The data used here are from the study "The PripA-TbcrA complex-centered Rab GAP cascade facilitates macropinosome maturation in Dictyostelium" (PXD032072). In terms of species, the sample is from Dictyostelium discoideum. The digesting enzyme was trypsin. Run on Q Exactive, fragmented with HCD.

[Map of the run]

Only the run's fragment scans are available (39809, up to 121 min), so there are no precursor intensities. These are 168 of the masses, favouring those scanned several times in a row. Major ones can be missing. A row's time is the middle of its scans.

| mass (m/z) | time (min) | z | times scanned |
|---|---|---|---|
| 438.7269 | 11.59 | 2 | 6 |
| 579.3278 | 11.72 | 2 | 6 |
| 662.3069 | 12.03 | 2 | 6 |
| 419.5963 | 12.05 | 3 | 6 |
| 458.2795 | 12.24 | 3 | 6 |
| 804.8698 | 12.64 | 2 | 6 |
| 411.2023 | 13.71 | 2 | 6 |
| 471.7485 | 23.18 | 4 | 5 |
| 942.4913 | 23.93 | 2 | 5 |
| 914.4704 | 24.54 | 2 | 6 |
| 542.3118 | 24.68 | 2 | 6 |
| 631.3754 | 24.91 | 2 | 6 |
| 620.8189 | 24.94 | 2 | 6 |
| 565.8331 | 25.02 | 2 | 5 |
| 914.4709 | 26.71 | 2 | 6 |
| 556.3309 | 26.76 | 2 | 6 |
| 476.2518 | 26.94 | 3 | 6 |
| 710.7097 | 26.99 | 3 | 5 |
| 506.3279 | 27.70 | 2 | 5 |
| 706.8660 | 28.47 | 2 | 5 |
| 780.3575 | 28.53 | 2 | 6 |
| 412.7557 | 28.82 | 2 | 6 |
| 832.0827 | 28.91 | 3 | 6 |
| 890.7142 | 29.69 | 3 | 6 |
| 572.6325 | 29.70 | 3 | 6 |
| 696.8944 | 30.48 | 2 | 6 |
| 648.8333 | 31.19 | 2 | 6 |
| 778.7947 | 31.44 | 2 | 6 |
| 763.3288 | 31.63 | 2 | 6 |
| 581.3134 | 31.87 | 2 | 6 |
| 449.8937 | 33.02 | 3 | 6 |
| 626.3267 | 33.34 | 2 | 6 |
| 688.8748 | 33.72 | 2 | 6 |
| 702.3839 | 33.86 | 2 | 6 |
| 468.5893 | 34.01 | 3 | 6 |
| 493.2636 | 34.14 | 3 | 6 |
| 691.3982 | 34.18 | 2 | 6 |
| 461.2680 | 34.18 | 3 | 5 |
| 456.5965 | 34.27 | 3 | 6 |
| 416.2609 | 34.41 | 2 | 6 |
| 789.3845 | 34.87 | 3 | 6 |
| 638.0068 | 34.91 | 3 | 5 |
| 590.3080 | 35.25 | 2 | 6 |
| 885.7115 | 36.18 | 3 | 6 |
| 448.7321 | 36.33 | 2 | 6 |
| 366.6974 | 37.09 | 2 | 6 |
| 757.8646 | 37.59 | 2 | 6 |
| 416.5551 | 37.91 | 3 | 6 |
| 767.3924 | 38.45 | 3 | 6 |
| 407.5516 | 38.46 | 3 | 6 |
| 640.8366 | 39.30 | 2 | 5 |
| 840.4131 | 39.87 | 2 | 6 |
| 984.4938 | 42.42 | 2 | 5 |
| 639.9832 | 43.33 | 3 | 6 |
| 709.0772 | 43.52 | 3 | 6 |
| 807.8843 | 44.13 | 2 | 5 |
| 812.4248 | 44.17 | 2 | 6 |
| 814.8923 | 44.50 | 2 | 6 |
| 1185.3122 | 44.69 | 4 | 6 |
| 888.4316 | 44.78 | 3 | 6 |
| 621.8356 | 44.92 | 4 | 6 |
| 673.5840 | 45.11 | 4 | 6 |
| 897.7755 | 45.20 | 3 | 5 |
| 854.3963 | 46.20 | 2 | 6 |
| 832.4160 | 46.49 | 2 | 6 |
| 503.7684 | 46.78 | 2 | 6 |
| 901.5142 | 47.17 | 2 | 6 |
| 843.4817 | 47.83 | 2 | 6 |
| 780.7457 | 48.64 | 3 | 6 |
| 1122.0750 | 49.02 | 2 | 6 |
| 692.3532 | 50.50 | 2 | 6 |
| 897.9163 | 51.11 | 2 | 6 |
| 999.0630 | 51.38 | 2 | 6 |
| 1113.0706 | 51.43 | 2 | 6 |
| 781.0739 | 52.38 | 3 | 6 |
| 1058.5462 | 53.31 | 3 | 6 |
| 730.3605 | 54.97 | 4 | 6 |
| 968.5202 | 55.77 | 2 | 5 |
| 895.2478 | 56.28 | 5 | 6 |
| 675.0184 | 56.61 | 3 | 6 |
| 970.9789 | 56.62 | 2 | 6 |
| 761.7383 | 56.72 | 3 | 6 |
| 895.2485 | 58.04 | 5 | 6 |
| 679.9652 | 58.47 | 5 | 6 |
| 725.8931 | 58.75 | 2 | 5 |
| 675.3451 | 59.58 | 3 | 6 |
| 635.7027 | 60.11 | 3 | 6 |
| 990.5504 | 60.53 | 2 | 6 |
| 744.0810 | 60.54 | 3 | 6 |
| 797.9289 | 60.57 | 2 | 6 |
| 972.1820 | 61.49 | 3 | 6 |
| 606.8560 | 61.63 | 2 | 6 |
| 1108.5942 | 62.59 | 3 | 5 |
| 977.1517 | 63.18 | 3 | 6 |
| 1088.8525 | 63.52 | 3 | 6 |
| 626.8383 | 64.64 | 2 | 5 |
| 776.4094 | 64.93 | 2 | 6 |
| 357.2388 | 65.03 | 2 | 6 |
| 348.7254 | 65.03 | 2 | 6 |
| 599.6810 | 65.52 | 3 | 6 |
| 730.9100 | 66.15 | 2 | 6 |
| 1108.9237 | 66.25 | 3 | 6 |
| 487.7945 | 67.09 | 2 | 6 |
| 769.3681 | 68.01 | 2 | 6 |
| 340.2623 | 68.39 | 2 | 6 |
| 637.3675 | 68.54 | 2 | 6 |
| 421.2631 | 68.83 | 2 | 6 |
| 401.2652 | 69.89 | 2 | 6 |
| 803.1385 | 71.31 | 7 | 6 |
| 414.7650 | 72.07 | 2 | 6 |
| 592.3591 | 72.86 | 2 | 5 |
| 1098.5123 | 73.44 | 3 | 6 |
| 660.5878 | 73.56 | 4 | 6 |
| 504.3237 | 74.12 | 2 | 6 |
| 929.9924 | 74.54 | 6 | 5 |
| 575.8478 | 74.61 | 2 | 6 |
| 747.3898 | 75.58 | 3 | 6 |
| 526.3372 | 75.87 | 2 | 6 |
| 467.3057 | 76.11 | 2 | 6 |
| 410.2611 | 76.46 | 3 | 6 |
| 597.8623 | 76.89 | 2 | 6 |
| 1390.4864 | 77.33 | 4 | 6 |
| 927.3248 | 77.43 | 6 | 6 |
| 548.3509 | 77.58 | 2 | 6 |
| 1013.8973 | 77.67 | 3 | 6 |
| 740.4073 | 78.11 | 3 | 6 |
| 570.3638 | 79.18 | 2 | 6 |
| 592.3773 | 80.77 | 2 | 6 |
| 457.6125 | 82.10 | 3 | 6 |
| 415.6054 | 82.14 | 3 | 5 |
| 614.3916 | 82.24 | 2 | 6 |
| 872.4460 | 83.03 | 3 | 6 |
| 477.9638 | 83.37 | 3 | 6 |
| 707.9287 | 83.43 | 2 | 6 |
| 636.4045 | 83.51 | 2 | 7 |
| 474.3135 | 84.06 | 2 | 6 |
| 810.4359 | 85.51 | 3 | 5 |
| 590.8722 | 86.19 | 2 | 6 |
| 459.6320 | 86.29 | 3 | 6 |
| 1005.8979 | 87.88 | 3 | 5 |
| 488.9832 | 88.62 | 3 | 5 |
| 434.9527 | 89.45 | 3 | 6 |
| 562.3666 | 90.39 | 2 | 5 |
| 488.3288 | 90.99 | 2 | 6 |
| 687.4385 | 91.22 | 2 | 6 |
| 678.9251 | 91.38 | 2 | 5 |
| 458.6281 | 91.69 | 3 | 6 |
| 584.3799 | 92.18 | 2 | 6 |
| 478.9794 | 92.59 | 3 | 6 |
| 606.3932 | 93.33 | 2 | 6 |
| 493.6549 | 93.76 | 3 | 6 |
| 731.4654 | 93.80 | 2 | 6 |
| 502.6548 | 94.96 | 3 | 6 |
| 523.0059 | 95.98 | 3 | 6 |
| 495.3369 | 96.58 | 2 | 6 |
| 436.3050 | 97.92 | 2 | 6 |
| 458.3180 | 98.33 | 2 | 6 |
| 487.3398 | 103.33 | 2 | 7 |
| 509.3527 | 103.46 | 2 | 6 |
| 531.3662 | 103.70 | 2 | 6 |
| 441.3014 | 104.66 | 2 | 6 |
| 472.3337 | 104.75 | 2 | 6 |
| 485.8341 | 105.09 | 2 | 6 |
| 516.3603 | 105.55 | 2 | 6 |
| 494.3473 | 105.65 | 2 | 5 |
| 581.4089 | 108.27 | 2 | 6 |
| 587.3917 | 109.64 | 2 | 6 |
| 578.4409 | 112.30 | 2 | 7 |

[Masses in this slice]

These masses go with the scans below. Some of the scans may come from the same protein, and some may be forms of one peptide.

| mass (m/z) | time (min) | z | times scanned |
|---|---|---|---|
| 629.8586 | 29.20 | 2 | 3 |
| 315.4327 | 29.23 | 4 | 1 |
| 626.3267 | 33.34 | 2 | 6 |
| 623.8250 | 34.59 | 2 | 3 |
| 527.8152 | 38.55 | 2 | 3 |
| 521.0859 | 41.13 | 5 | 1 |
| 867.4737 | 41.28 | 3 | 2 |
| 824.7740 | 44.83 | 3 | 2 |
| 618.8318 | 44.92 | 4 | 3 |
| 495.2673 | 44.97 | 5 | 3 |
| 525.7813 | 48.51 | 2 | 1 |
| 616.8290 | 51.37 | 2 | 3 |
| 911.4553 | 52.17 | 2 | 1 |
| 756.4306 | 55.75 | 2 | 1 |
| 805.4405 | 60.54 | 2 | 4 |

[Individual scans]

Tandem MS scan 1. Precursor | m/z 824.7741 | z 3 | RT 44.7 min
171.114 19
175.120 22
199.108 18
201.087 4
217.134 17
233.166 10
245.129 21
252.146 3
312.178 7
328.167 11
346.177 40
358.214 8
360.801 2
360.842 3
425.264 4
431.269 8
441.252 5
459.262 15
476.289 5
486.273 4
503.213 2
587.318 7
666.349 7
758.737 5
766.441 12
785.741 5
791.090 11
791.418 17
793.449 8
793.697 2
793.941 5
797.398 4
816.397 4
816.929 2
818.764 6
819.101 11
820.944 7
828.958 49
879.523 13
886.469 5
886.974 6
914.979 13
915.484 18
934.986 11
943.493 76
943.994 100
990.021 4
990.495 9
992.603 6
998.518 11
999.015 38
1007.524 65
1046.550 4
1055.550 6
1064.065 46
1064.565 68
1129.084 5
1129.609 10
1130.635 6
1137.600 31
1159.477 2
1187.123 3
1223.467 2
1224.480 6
Matches:
#1 TPFLQGGDAGNREHLINNLIHR, probability 99%
Source protein: Large ribosomal subunit protein uL30 (rpl7, P11874)
Peak annotations: 943.994 y17++ M+1; 943.493 y17++; 1064.565 y19++ M+1; 1007.524 y18++; 828.958 y14++; 1064.065 y19++; 346.177 b3; 999.015 y18-NH3++; 1137.600 y20++; 175.120 y1; 245.129 PF internal; 171.114 a2; 915.484 y16++ M+1; 199.108 b2; 217.134 PF-CO internal; 791.418 y21+++ M+1; 459.262 b4; 879.523 y7; 914.979 y16++; 766.441 y6; 328.167 b3-H2O; 934.986 y17-NH3++; 819.101 parent-NH3+++; 998.518 y18-H2O++; 791.090 y21+++; 431.269 a4; 358.214 PFL internal; 587.318 b5; 312.178 y2; 818.764 parent-H2O+++; 992.603 y8; 886.974 y15++ M+1; 1055.550 y19-NH3++; 886.469 y15++; 1129.084 y20-NH3++; 441.252 b4-H2O; 758.737 y20+++; 797.398 b15++; 486.273 PFLQ internal; 816.397 b8; 425.264 y3

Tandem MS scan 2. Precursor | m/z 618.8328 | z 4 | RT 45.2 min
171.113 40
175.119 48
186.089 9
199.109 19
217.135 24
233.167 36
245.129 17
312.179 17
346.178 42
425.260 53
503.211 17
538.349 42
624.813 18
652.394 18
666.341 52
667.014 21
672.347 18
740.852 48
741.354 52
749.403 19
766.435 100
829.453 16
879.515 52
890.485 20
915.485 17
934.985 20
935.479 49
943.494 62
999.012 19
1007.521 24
The same neutral mass as scan 1, in a different charge state. Shared peaks include scan 1's b3, y1, y2, y3, y6, y7, y17++ and y18++.
Matches:
#1 TPFLQGGDAGNREHLINNLIHR, probability 99%
Source protein: Large ribosomal subunit protein uL30 (rpl7, P11874)
Peak annotations: 766.435 y6; 943.494 y17++; 425.260 y3; 741.354 b14++ M+1; 879.515 y7; 175.119 y1; 740.852 b14++; 346.178 b3; 538.349 y4; 171.113 a2; 1007.521 y18++; 217.135 PF-CO internal; 934.985 y17-NH3++; 749.403 y6-NH3; 999.012 y18-NH3++; 199.109 b2; 652.394 y5; 245.129 PF internal; 312.179 y2; 186.089 QG internal

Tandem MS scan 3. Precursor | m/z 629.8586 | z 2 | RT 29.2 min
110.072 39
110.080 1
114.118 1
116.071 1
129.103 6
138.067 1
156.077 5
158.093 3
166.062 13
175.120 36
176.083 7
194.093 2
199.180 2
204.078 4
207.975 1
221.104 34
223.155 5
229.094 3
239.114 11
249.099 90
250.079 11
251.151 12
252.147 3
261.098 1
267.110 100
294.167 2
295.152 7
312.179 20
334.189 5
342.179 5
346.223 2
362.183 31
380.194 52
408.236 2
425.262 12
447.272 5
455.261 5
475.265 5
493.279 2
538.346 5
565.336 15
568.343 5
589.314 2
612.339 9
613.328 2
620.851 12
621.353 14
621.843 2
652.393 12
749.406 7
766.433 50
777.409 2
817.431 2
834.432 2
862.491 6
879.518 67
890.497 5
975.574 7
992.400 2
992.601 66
Against scan 1, the neutral mass is about 1213.60 Da lighter. Recurring here: that scan's y1, y2, y3, y6, y7 and y8.
Matches:
#1 EHLINNLIHR, probability 99%
Source protein: Large ribosomal subunit protein uL30 (rpl7, P11874)
Peak annotations: 267.110 b2; 249.099 b2-H2O; 879.518 y7; 992.601 y8; 380.194 b3; 766.433 y6; 110.072 immonium H; 175.120 y1; 362.183 b3-H2O; 312.179 y2; 565.336 y9++; 621.353 parent-H2O++ M+1; 620.851 parent-H2O++; 652.393 y5; 251.151 HL internal; 425.262 y3; 239.114 a2; 295.152 y2-NH3; 975.574 y8-NH3; 749.406 y6-NH3; 862.491 y7-NH3; 223.155 HL-CO internal; 475.265 b4-H2O; 342.179 INN internal; 538.346 y4; 455.261 LINN internal; 229.094 NN internal; 158.093 y1-NH3; 493.279 b4; 817.431 b7-NH3; 408.236 y3-NH3; 589.314 b5-H2O; 294.167 y2-H2O

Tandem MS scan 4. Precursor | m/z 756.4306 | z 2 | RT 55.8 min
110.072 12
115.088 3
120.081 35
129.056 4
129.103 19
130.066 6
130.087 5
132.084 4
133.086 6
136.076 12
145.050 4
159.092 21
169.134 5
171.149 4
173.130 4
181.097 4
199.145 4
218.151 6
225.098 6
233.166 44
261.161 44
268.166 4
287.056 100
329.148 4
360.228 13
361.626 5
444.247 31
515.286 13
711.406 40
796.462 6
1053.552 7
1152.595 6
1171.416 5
Matches:
#1 FIVVDNIPVAPEAK, probability 99%
Source protein: Eukaryotic translation initiation factor 3 subunit B (eif3B, Q54QW1)
Peak annotations: 261.161 b2; 233.166 a2; 711.406 y7; 120.081 immonium F; 444.247 y4; 129.103 y1-H2O; 360.228 b3; 515.286 y5; 1053.552 y10; 218.151 y2; 130.087 y1-NH3; 329.148 VDN internal; 268.166 PVA internal; 171.149 VV-CO internal; 199.145 VV internal

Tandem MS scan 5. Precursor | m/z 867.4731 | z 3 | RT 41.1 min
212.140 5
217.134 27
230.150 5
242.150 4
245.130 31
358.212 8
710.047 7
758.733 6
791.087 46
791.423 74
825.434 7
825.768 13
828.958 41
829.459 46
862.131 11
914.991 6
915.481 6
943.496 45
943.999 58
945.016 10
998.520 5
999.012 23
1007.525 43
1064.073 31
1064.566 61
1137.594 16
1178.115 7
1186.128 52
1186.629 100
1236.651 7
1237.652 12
Compared with scan 1, this peptide measures about 128.10 Da heavier. Recurring here: that scan's y14++, y16++, y17++, y18++, y19++, y20++, y20+++ and y21+++.
Matches:
#1 KTPFLQGGDAGNREHLINNLIHR, probability 90%
Source protein: Large ribosomal subunit protein uL30 (rpl7, P11874)
Peak annotations: 1186.629 y21++ M+1; 791.423 y21+++ M+1; 1064.566 y19++ M+1; 943.999 y17++ M+1; 1186.128 y21++; 791.087 y21+++; 829.459 b8; 943.496 y17++; 1007.525 y18++; 828.958 y14++; 1064.073 y19++; 245.130 PF internal; 217.134 PF-CO internal; 999.012 y18-NH3++; 1137.594 y20++; 358.212 b6++; 1236.651 y22++; 758.733 y20+++; 914.991 y16++; 998.520 y18-H2O++; 212.140 b2-H2O; 230.150 b2; 242.150 LQ internal

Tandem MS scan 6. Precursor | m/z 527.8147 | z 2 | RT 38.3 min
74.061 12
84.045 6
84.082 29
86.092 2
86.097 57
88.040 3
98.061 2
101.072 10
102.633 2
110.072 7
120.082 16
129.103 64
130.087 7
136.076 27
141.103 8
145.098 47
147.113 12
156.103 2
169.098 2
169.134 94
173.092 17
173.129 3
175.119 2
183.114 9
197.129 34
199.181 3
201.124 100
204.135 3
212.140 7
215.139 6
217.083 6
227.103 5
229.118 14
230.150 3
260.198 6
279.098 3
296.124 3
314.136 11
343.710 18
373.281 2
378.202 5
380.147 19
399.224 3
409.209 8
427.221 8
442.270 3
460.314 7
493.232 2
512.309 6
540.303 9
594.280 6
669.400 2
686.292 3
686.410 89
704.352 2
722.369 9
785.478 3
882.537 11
Matches:
#1 TAPVPESILK, probability 99%
Source protein: Large ribosomal subunit protein uL30 (rpl7, P11874)
Peak annotations: 686.410 y6; 129.103 y1-H2O; 86.097 immonium L/I; 145.098 a2; 84.082 immonium K-NH3; 343.710 y6++; 173.092 b2; 74.061 a1; 147.113 y1; 314.136 PES internal; 882.537 y8; 540.303 PESIL internal; 427.221 PESI internal; 460.314 y4; 130.087 y1-NH3; 84.045 immonium E-H2O; 260.198 y2; 296.124 PES-H2O internal; 785.478 y7; 373.281 y3

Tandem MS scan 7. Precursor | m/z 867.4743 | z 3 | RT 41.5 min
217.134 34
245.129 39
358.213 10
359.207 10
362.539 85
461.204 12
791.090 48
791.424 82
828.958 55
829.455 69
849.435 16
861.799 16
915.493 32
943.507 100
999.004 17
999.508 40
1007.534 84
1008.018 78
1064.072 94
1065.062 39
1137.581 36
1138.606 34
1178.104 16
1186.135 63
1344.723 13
Same precursor as scan 5 and at about the same time. Recurring here: that scan's b8, y14++, y17++, y18++, y19++, y20++, y21++ and y21+++.
Matches:
#1 KTPFLQGGDAGNREHLINNLIHR, probability 90%
Source protein: Large ribosomal subunit protein uL30 (rpl7, P11874)
Peak annotations: 943.507 y17++; 1064.072 y19++; 1007.534 y18++; 791.424 y21+++ M+1; 829.455 b8; 1186.135 y21++; 828.958 y14++; 791.090 y21+++; 245.129 PF internal; 1137.581 y20++; 217.134 PF-CO internal; 999.004 y18-NH3++; 861.799 parent-NH3+++; 358.213 b6++

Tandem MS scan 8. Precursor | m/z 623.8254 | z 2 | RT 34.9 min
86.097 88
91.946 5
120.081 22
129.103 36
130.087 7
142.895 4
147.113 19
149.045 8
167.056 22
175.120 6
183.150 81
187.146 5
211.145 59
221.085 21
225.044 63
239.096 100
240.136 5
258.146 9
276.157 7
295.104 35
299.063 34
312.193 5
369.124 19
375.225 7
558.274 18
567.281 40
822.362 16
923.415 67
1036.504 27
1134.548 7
Matches:
#1 IPLTSNDMVEK, probability 99%
Source protein: Large ribosomal subunit protein uL30 (rpl7, P11874)
Peak annotations: 86.097 immonium L/I; 183.150 a2; 923.415 y8; 211.145 b2; 567.281 y10++; 129.103 y1-H2O; 1036.504 y9; 147.113 y1; 558.274 y10-H2O++; 822.362 y7; 258.146 y2-H2O; 130.087 y1-NH3; 375.225 y3; 276.157 y2; 312.193 PLT internal

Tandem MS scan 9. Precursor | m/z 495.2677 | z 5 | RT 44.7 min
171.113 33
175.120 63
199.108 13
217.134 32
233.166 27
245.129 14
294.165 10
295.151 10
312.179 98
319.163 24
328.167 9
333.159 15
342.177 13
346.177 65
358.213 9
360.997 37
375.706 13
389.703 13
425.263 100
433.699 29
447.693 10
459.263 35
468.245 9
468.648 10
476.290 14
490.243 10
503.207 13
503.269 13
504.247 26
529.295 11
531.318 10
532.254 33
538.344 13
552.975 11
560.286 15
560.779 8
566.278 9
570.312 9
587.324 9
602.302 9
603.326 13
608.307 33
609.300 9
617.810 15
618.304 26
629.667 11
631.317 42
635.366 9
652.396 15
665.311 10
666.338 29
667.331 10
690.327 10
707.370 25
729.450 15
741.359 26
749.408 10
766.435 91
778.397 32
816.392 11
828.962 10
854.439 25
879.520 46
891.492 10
Same neutral mass as scan 2, in a different charge state. Shared peaks include that scan's b3, y1, y2, y3, y4, y5, y6 and y7.
Matches:
#1 TPFLQGGDAGNREHLINNLIHR, probability 99%
Source protein: Large ribosomal subunit protein uL30 (rpl7, P11874)
Peak annotations: 425.263 y3; 312.179 y2; 766.435 y6; 346.177 b3; 175.120 y1; 879.520 y7; 459.263 b4; 171.113 a2; 217.134 PF-CO internal; 652.396 y5; 245.129 PF internal; 538.344 y4; 342.177 INN internal; 199.108 b2; 816.392 b8; 552.975 y14+++; 529.295 y13+++; 749.408 y6-NH3; 828.962 y14++; 295.151 y2-NH3; 358.213 PFL internal; 587.324 b5; 635.366 y5-NH3; 328.167 b3-H2O

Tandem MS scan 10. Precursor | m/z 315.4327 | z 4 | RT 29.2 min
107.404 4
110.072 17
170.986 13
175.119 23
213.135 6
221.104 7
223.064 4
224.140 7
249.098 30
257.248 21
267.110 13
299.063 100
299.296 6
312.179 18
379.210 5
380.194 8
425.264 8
The same neutral mass as scan 3, at another charge and at about the same time. Recurring here: that scan's b2, b3, y1, y2 and y3.
Matches:
#1 EHLINNLIHR, probability 99%
Source protein: Large ribosomal subunit protein uL30 (rpl7, P11874)
Peak annotations: 249.098 b2-H2O; 175.119 y1; 312.179 y2; 110.072 immonium H; 267.110 b2; 425.264 y3; 380.194 b3; 213.135 y3++

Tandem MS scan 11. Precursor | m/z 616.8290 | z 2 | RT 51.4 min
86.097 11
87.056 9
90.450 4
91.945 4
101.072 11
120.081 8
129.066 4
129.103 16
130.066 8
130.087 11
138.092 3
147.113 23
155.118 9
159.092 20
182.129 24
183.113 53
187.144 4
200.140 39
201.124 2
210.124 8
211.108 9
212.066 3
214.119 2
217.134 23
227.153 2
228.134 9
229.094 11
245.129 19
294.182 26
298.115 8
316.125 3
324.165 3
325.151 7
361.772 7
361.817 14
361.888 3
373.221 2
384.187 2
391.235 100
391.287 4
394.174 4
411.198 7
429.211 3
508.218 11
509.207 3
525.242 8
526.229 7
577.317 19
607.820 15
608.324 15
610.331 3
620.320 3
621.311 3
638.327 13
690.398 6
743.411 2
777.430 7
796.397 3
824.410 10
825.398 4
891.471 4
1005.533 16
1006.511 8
Matches:
#1 QVNNSLWPFK, probability 99%
Source protein: Large ribosomal subunit protein uL30 (rpl7, P11874)
Peak annotations: 391.235 y3; 183.113 SL-H2O internal; 200.140 a2; 294.182 y2; 147.113 y1; 217.134 PF-CO internal; 159.092 immonium W; 577.317 y4; 245.129 PF internal; 129.103 y1-H2O; 608.324 parent-H2O++ M+1; 607.820 parent-H2O++; 638.327 b6-H2O; 130.087 y1-NH3; 101.072 a1; 86.097 immonium L/I; 229.094 NN internal; 824.410 b7-H2O; 87.056 immonium N; 228.134 b2; 211.108 b2-NH3; 525.242 b5-H2O; 120.081 immonium F; 298.115 NNS-H2O internal; 210.124 b2-H2O; 526.229 b5-NH3; 325.151 b3-NH3; 777.430 y6; 690.398 y5; 891.471 y7; 825.398 b7-NH3; 316.125 NNS internal; 429.211 NNSL internal; 324.165 b3-H2O; 214.119 VN internal; 201.124 SL internal

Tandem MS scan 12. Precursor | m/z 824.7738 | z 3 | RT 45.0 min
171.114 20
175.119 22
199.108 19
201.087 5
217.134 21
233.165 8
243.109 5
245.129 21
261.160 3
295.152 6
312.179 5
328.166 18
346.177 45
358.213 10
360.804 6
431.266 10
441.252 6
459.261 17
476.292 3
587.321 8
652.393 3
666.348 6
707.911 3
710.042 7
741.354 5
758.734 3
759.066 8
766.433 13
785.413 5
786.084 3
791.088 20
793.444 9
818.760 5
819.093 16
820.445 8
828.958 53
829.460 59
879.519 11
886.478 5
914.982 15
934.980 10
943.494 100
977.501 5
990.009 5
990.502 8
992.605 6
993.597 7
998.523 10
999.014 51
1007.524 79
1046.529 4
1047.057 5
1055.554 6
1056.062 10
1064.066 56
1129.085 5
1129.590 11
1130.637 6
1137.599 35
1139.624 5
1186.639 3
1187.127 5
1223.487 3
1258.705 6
Same precursor as scan 1 and at about the same time. Shared peaks include scan 1's y15++, y16++, y17++, y18++, y19++, y20++, y20+++ and y21+++.
Matches:
#1 TPFLQGGDAGNREHLINNLIHR, probability 99%
Source protein: Large ribosomal subunit protein uL30 (rpl7, P11874)
Peak annotations: 943.494 y17++; 1007.524 y18++; 829.460 y14++ M+1; 1064.066 y19++; 828.958 y14++; 999.014 y18-NH3++; 346.177 b3; 1137.599 y20++; 175.119 y1; 245.129 PF internal; 217.134 PF-CO internal; 171.114 a2; 791.088 y21+++; 199.108 b2; 328.166 b3-H2O; 459.261 b4; 819.093 parent-NH3+++; 914.982 y16++; 766.433 y6; 879.519 y7; 1129.590 y20-NH3++ M+1; 998.523 y18-H2O++; 1056.062 y19-NH3++ M+1; 358.213 PFL internal; 934.980 y17-NH3++; 431.266 a4; 793.444 y13++; 820.445 y14-NH3++; 233.165 FL-CO internal; 587.321 b5; 1055.554 y19-NH3++; 992.605 y8; 295.152 y2-NH3; 1258.705 y10; 441.252 b4-H2O; 1129.085 y20-NH3++; 243.109 QGG internal; 818.760 parent-H2O+++; 886.478 y15++; 312.179 y2; 261.160 FL internal; 652.393 y5; 707.911 y11++; 758.734 y20+++

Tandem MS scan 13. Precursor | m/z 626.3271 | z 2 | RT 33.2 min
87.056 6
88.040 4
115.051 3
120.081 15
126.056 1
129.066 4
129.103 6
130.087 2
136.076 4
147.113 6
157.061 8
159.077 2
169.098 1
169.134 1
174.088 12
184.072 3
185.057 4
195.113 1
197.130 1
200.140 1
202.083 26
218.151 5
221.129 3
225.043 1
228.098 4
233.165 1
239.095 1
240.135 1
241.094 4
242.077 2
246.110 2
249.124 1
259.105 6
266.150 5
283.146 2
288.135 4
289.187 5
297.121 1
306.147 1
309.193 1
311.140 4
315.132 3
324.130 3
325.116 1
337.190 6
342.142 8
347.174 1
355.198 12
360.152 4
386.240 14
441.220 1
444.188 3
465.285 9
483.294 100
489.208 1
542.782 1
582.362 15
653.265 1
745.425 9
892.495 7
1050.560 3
Matches:
#1 NSGTFYVPPAAK, probability 99%
Source protein: Large ribosomal subunit protein uL30 (rpl7, P11874)
Peak annotations: 483.294 y5; 202.083 b2; 120.081 immonium F; 582.362 y6; 386.240 y4; 174.088 a2; 745.425 y7; 342.142 b4-H2O; 892.495 y8; 129.103 y1-H2O; 147.113 y1; 259.105 b3; 337.190 PPAA internal; 87.056 a1; 266.150 PPA internal; 289.187 y3; 218.151 y2; 228.098 SGT-H2O internal; 241.094 b3-H2O; 288.135 GTF-H2O internal; 360.152 b4; 136.076 immonium Y; 311.140 FY internal; 185.057 b2-NH3; 221.129 TF-CO internal; 184.072 b2-H2O; 1050.560 y10; 283.146 FY-CO internal; 246.110 SGT internal; 130.087 y1-NH3; 242.077 b3-NH3; 159.077 GT internal; 195.113 PP internal; 197.130 VP internal; 489.208 b5-H2O; 249.124 TF internal; 169.098 PA internal; 240.135 PAA internal; 306.147 GTF internal; 200.140 y2-H2O; 169.134 VP-CO internal

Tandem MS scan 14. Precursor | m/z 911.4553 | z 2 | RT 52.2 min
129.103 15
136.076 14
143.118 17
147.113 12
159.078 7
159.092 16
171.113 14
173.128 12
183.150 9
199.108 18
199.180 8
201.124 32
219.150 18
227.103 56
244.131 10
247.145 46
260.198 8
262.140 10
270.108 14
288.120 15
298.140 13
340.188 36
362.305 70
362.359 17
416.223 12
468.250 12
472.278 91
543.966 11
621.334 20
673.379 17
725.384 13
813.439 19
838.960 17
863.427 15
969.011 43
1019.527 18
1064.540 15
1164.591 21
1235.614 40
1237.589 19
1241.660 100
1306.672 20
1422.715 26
Matches:
#1 ESAIDAATSLNNYPLDK, probability 99%
Source protein: Eukaryotic translation initiation factor 3 subunit B (eif3B, Q54QW1)
Peak annotations: 472.278 y4; 1164.591 y10; 1306.672 y12; 129.103 y1-H2O; 288.120 b3; 863.427 y7; 136.076 immonium Y; 270.108 b3-H2O; 147.113 y1; 244.131 y2-H2O; 262.140 y2

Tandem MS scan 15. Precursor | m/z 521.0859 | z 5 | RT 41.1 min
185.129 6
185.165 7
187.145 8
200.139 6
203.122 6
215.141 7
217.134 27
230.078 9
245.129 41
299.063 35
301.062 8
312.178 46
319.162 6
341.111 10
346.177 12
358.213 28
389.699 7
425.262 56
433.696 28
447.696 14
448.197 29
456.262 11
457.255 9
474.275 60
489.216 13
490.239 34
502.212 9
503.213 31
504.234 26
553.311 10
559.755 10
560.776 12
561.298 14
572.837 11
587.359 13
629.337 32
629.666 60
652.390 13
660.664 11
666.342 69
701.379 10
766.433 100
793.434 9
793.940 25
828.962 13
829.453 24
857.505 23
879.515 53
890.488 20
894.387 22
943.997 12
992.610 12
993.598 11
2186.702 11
Matches:
#1 KTPFLQGGDAGNREHLINNLIHR with an M+1 precursor, probability 98%
Source protein: Large ribosomal subunit protein uL30 (rpl7, P11874)
Peak annotations: 766.433 y6; 474.275 b4; 629.666 y17+++ M+1; 425.262 y3; 879.515 y7; 312.178 y2; 629.337 y17+++; 358.213 b6++; 793.940 y13++ M+1; 829.453 b8; 828.962 y14++; 652.390 y5; 587.359 b5; 346.177 TPF internal; 992.610 y8; 456.262 b4-H2O; 793.434 y13++; 230.078 GGD internal

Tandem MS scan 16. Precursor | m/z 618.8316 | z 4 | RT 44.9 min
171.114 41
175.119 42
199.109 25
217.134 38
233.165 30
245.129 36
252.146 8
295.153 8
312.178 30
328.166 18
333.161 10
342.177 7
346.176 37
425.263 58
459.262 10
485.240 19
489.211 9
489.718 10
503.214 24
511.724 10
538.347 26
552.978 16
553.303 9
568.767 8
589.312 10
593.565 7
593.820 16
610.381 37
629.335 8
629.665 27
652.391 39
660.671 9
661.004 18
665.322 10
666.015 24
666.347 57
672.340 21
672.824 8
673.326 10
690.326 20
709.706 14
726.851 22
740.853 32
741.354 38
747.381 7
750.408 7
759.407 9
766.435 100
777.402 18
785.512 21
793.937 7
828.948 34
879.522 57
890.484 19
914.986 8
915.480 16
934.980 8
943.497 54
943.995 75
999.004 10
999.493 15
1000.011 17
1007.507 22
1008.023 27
The same neutral mass as scan 12, in a different charge state and at about the same time. Shared peaks include scan 12's y2, y5, y6, y7, y14++, y16++, y17++ and y18++.
Matches:
#1 TPFLQGGDAGNREHLINNLIHR, probability 99%
Source protein: Large ribosomal subunit protein uL30 (rpl7, P11874)
Peak annotations: 766.435 y6; 943.995 y17++ M+1; 425.263 y3; 879.522 y7; 943.497 y17++; 175.119 y1; 171.114 a2; 652.391 y5; 217.134 PF-CO internal; 741.354 b14++ M+1; 346.176 b3; 245.129 PF internal; 828.948 y14++; 740.853 b14++; 312.178 y2; 538.347 y4; 199.109 b2; 1007.507 y18++; 328.166 b3-H2O; 593.820 y21++++ M+1; 552.978 y14+++; 915.480 y16++ M+1; 709.706 y19+++; 459.262 b4; 999.004 y18-NH3++; 914.986 y16++; 934.980 y17-NH3++; 295.153 y2-NH3; 629.335 y17+++; 342.177 INN internal; 593.565 y21++++

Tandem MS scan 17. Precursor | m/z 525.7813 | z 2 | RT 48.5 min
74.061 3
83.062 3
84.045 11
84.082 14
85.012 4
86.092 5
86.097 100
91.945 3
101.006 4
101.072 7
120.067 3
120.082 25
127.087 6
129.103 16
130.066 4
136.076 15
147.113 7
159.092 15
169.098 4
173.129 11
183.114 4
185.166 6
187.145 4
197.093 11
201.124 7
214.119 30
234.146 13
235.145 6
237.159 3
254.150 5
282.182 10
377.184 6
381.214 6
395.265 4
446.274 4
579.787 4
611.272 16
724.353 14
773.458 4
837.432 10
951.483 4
Matches:
#1 VNLLDDFSK, probability 99%
Source protein: Eukaryotic translation initiation factor 3 subunit B (eif3B, Q54QW1)
Peak annotations: 86.097 immonium L/I; 214.119 b2; 120.082 immonium F; 611.272 y5; 129.103 y1-H2O; 724.353 y6; 84.082 immonium K-NH3; 234.146 y2; 197.093 b2-NH3; 837.432 y7; 147.113 y1; 381.214 y3; 951.483 y8

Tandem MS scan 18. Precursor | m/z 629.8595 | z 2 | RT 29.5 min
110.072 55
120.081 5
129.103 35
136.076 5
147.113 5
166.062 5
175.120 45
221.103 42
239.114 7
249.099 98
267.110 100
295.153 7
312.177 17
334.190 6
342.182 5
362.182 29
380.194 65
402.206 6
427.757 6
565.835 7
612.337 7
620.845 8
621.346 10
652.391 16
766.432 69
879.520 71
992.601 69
The same precursor as scan 3 and at about the same time. The peaks in common include that scan's b2, b3, y1, y2, y5, y6, y7 and y8.
Matches:
#1 EHLINNLIHR, probability 99%
Source protein: Large ribosomal subunit protein uL30 (rpl7, P11874)
Peak annotations: 267.110 b2; 249.099 b2-H2O; 879.520 y7; 992.601 y8; 766.432 y6; 380.194 b3; 110.072 immonium H; 175.120 y1; 362.182 b3-H2O; 312.177 y2; 652.391 y5; 621.346 parent-NH3++; 620.845 parent-H2O++; 239.114 a2; 295.153 y2-NH3

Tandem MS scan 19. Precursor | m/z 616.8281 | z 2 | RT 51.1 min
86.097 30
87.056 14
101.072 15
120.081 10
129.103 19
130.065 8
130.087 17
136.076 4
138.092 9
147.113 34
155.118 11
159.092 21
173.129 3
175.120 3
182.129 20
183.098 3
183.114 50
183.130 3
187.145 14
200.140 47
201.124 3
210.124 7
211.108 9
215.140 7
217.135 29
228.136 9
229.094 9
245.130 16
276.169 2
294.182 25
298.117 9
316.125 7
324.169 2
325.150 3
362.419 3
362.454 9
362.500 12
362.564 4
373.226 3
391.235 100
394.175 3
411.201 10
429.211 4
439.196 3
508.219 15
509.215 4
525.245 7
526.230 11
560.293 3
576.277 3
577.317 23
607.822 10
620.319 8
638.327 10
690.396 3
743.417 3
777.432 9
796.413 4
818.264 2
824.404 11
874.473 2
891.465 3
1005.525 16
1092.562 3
Same precursor as scan 11 and at about the same time. The peaks in common include scan 11's b2, y1, y2, y3, y4, y5, y6 and y7.
Matches:
#1 QVNNSLWPFK, probability 99%
Source protein: Large ribosomal subunit protein uL30 (rpl7, P11874)
Peak annotations: 391.235 y3; 183.114 SL-H2O internal; 200.140 a2; 147.113 y1; 86.097 immonium L/I; 217.135 PF-CO internal; 294.182 y2; 577.317 y4; 159.092 immonium W; 129.103 y1-H2O; 130.087 y1-NH3; 1005.525 y8; 245.130 PF internal; 101.072 a1; 87.056 immonium N; 526.230 b5-NH3; 824.404 b7-H2O; 607.822 parent-H2O++; 638.327 b6-H2O; 120.081 immonium F; 777.432 y6; 229.094 NN internal; 228.136 b2; 211.108 b2-NH3; 298.117 NNS-H2O internal; 316.125 NNS internal; 525.245 b5-H2O; 210.124 b2-H2O; 429.211 NNSL internal; 439.196 b4-NH3; 891.465 y7; 560.293 y4-NH3; 173.129 SL-CO internal; 325.150 b3-NH3; 201.124 SL internal; 373.226 y3-H2O; 690.396 y5; 324.169 b3-H2O

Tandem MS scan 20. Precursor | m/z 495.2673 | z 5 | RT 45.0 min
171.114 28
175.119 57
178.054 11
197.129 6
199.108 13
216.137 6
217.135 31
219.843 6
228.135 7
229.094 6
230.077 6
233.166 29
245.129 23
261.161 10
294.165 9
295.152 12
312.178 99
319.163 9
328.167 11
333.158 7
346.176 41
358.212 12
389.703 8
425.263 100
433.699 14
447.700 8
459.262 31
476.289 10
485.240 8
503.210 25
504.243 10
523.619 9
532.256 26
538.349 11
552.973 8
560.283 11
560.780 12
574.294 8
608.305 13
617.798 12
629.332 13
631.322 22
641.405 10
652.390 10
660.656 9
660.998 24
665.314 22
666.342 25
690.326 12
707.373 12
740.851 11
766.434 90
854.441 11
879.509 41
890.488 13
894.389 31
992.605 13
Same neutral mass as scan 1, in a different charge state and at about the same time. Recurring here: that scan's b2, b3, b4, y1, y2, y3, y6 and y8.
Matches:
#1 TPFLQGGDAGNREHLINNLIHR, probability 99%
Source protein: Large ribosomal subunit protein uL30 (rpl7, P11874)
Peak annotations: 425.263 y3; 312.178 y2; 766.434 y6; 175.119 y1; 346.176 b3; 217.135 PF-CO internal; 459.262 b4; 171.114 a2; 245.129 PF internal; 992.605 y8; 629.332 y17+++; 199.108 b2; 358.212 PFL internal; 295.152 y2-NH3; 328.167 b3-H2O; 740.851 b14++; 538.349 y4; 652.390 y5; 261.161 y4-NH3++; 552.973 y14+++; 228.135 IN internal; 229.094 NN internal; 230.077 GGD internal

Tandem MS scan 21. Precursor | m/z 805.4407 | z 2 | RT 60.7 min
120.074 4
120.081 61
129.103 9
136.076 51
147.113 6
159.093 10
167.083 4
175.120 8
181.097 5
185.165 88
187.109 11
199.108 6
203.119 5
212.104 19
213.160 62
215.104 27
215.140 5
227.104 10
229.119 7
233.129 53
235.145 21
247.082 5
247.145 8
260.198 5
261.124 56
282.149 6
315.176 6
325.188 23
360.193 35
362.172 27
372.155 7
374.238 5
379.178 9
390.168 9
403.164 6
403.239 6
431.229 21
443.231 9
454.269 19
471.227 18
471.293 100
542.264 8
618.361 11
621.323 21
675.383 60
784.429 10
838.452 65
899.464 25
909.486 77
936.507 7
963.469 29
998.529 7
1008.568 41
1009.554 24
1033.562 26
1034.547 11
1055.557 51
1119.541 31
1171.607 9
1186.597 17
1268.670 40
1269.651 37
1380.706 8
Matches:
#1 LVEPYVAYGFPNLK, probability 99%
Source protein: Large ribosomal subunit protein uL30 (rpl7, P11874)
Peak annotations: 471.293 y4; 185.165 a2; 909.486 y8; 838.452 y7; 213.160 b2; 120.081 immonium F; 675.383 y6; 261.124 PY internal; 233.129 PY-CO internal; 136.076 immonium Y; 1008.568 y9; 1268.670 y11; 360.193 PYV internal; 325.188 PNL internal; 431.229 PYVA internal; 212.104 PN internal; 454.269 y4-NH3; 618.361 y5; 227.104 EP internal; 1171.607 y10; 129.103 y1-H2O; 390.168 EPY internal; 1380.706 y12-NH3; 229.119 VE internal; 372.155 EPY-H2O internal; 199.108 EP-CO internal; 147.113 y1; 260.198 y2; 374.238 y3

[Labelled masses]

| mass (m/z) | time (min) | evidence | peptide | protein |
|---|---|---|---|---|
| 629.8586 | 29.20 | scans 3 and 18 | EHLINNLIHR | rpl7 |
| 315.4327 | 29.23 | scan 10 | EHLINNLIHR | rpl7 |
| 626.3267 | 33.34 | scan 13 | NSGTFYVPPAAK | rpl7 |
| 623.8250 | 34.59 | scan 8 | IPLTSNDMVEK | rpl7 |
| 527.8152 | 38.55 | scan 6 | TAPVPESILK | rpl7 |
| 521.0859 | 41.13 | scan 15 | KTPFLQGGDAGNREHLINNLIHR with an M+1 precursor | rpl7 |
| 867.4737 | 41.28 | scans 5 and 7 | KTPFLQGGDAGNREHLINNLIHR | rpl7 |
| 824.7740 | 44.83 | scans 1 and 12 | TPFLQGGDAGNREHLINNLIHR | rpl7 |
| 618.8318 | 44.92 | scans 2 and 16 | TPFLQGGDAGNREHLINNLIHR | rpl7 |
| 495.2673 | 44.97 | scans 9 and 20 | TPFLQGGDAGNREHLINNLIHR | rpl7 |
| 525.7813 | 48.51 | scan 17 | VNLLDDFSK | eif3B |
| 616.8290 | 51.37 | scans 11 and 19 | QVNNSLWPFK | rpl7 |
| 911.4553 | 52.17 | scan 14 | ESAIDAATSLNNYPLDK | eif3B |
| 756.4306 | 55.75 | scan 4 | FIVVDNIPVAPEAK | eif3B |
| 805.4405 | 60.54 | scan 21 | LVEPYVAYGFPNLK | rpl7 |

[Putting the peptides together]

- Scans 1, 2, 3, 5, 6, 7, 8, 9, 10, 11, 12, 13, 15, 16, 18, 19, 20 and 21: 8 peptides of Large ribosomal subunit protein uL30 (rpl7, P11874). These scans cover residues 9-18, 75-86, 133-146, 165-175, 201-210 and 222-244 of its 246 residues.
- Scans 4, 14 and 17: 3 peptides of Eukaryotic translation initiation factor 3 subunit B (eif3B, Q54QW1). These scans cover residues 31-44, 89-105 and 111-119 of its 670 residues.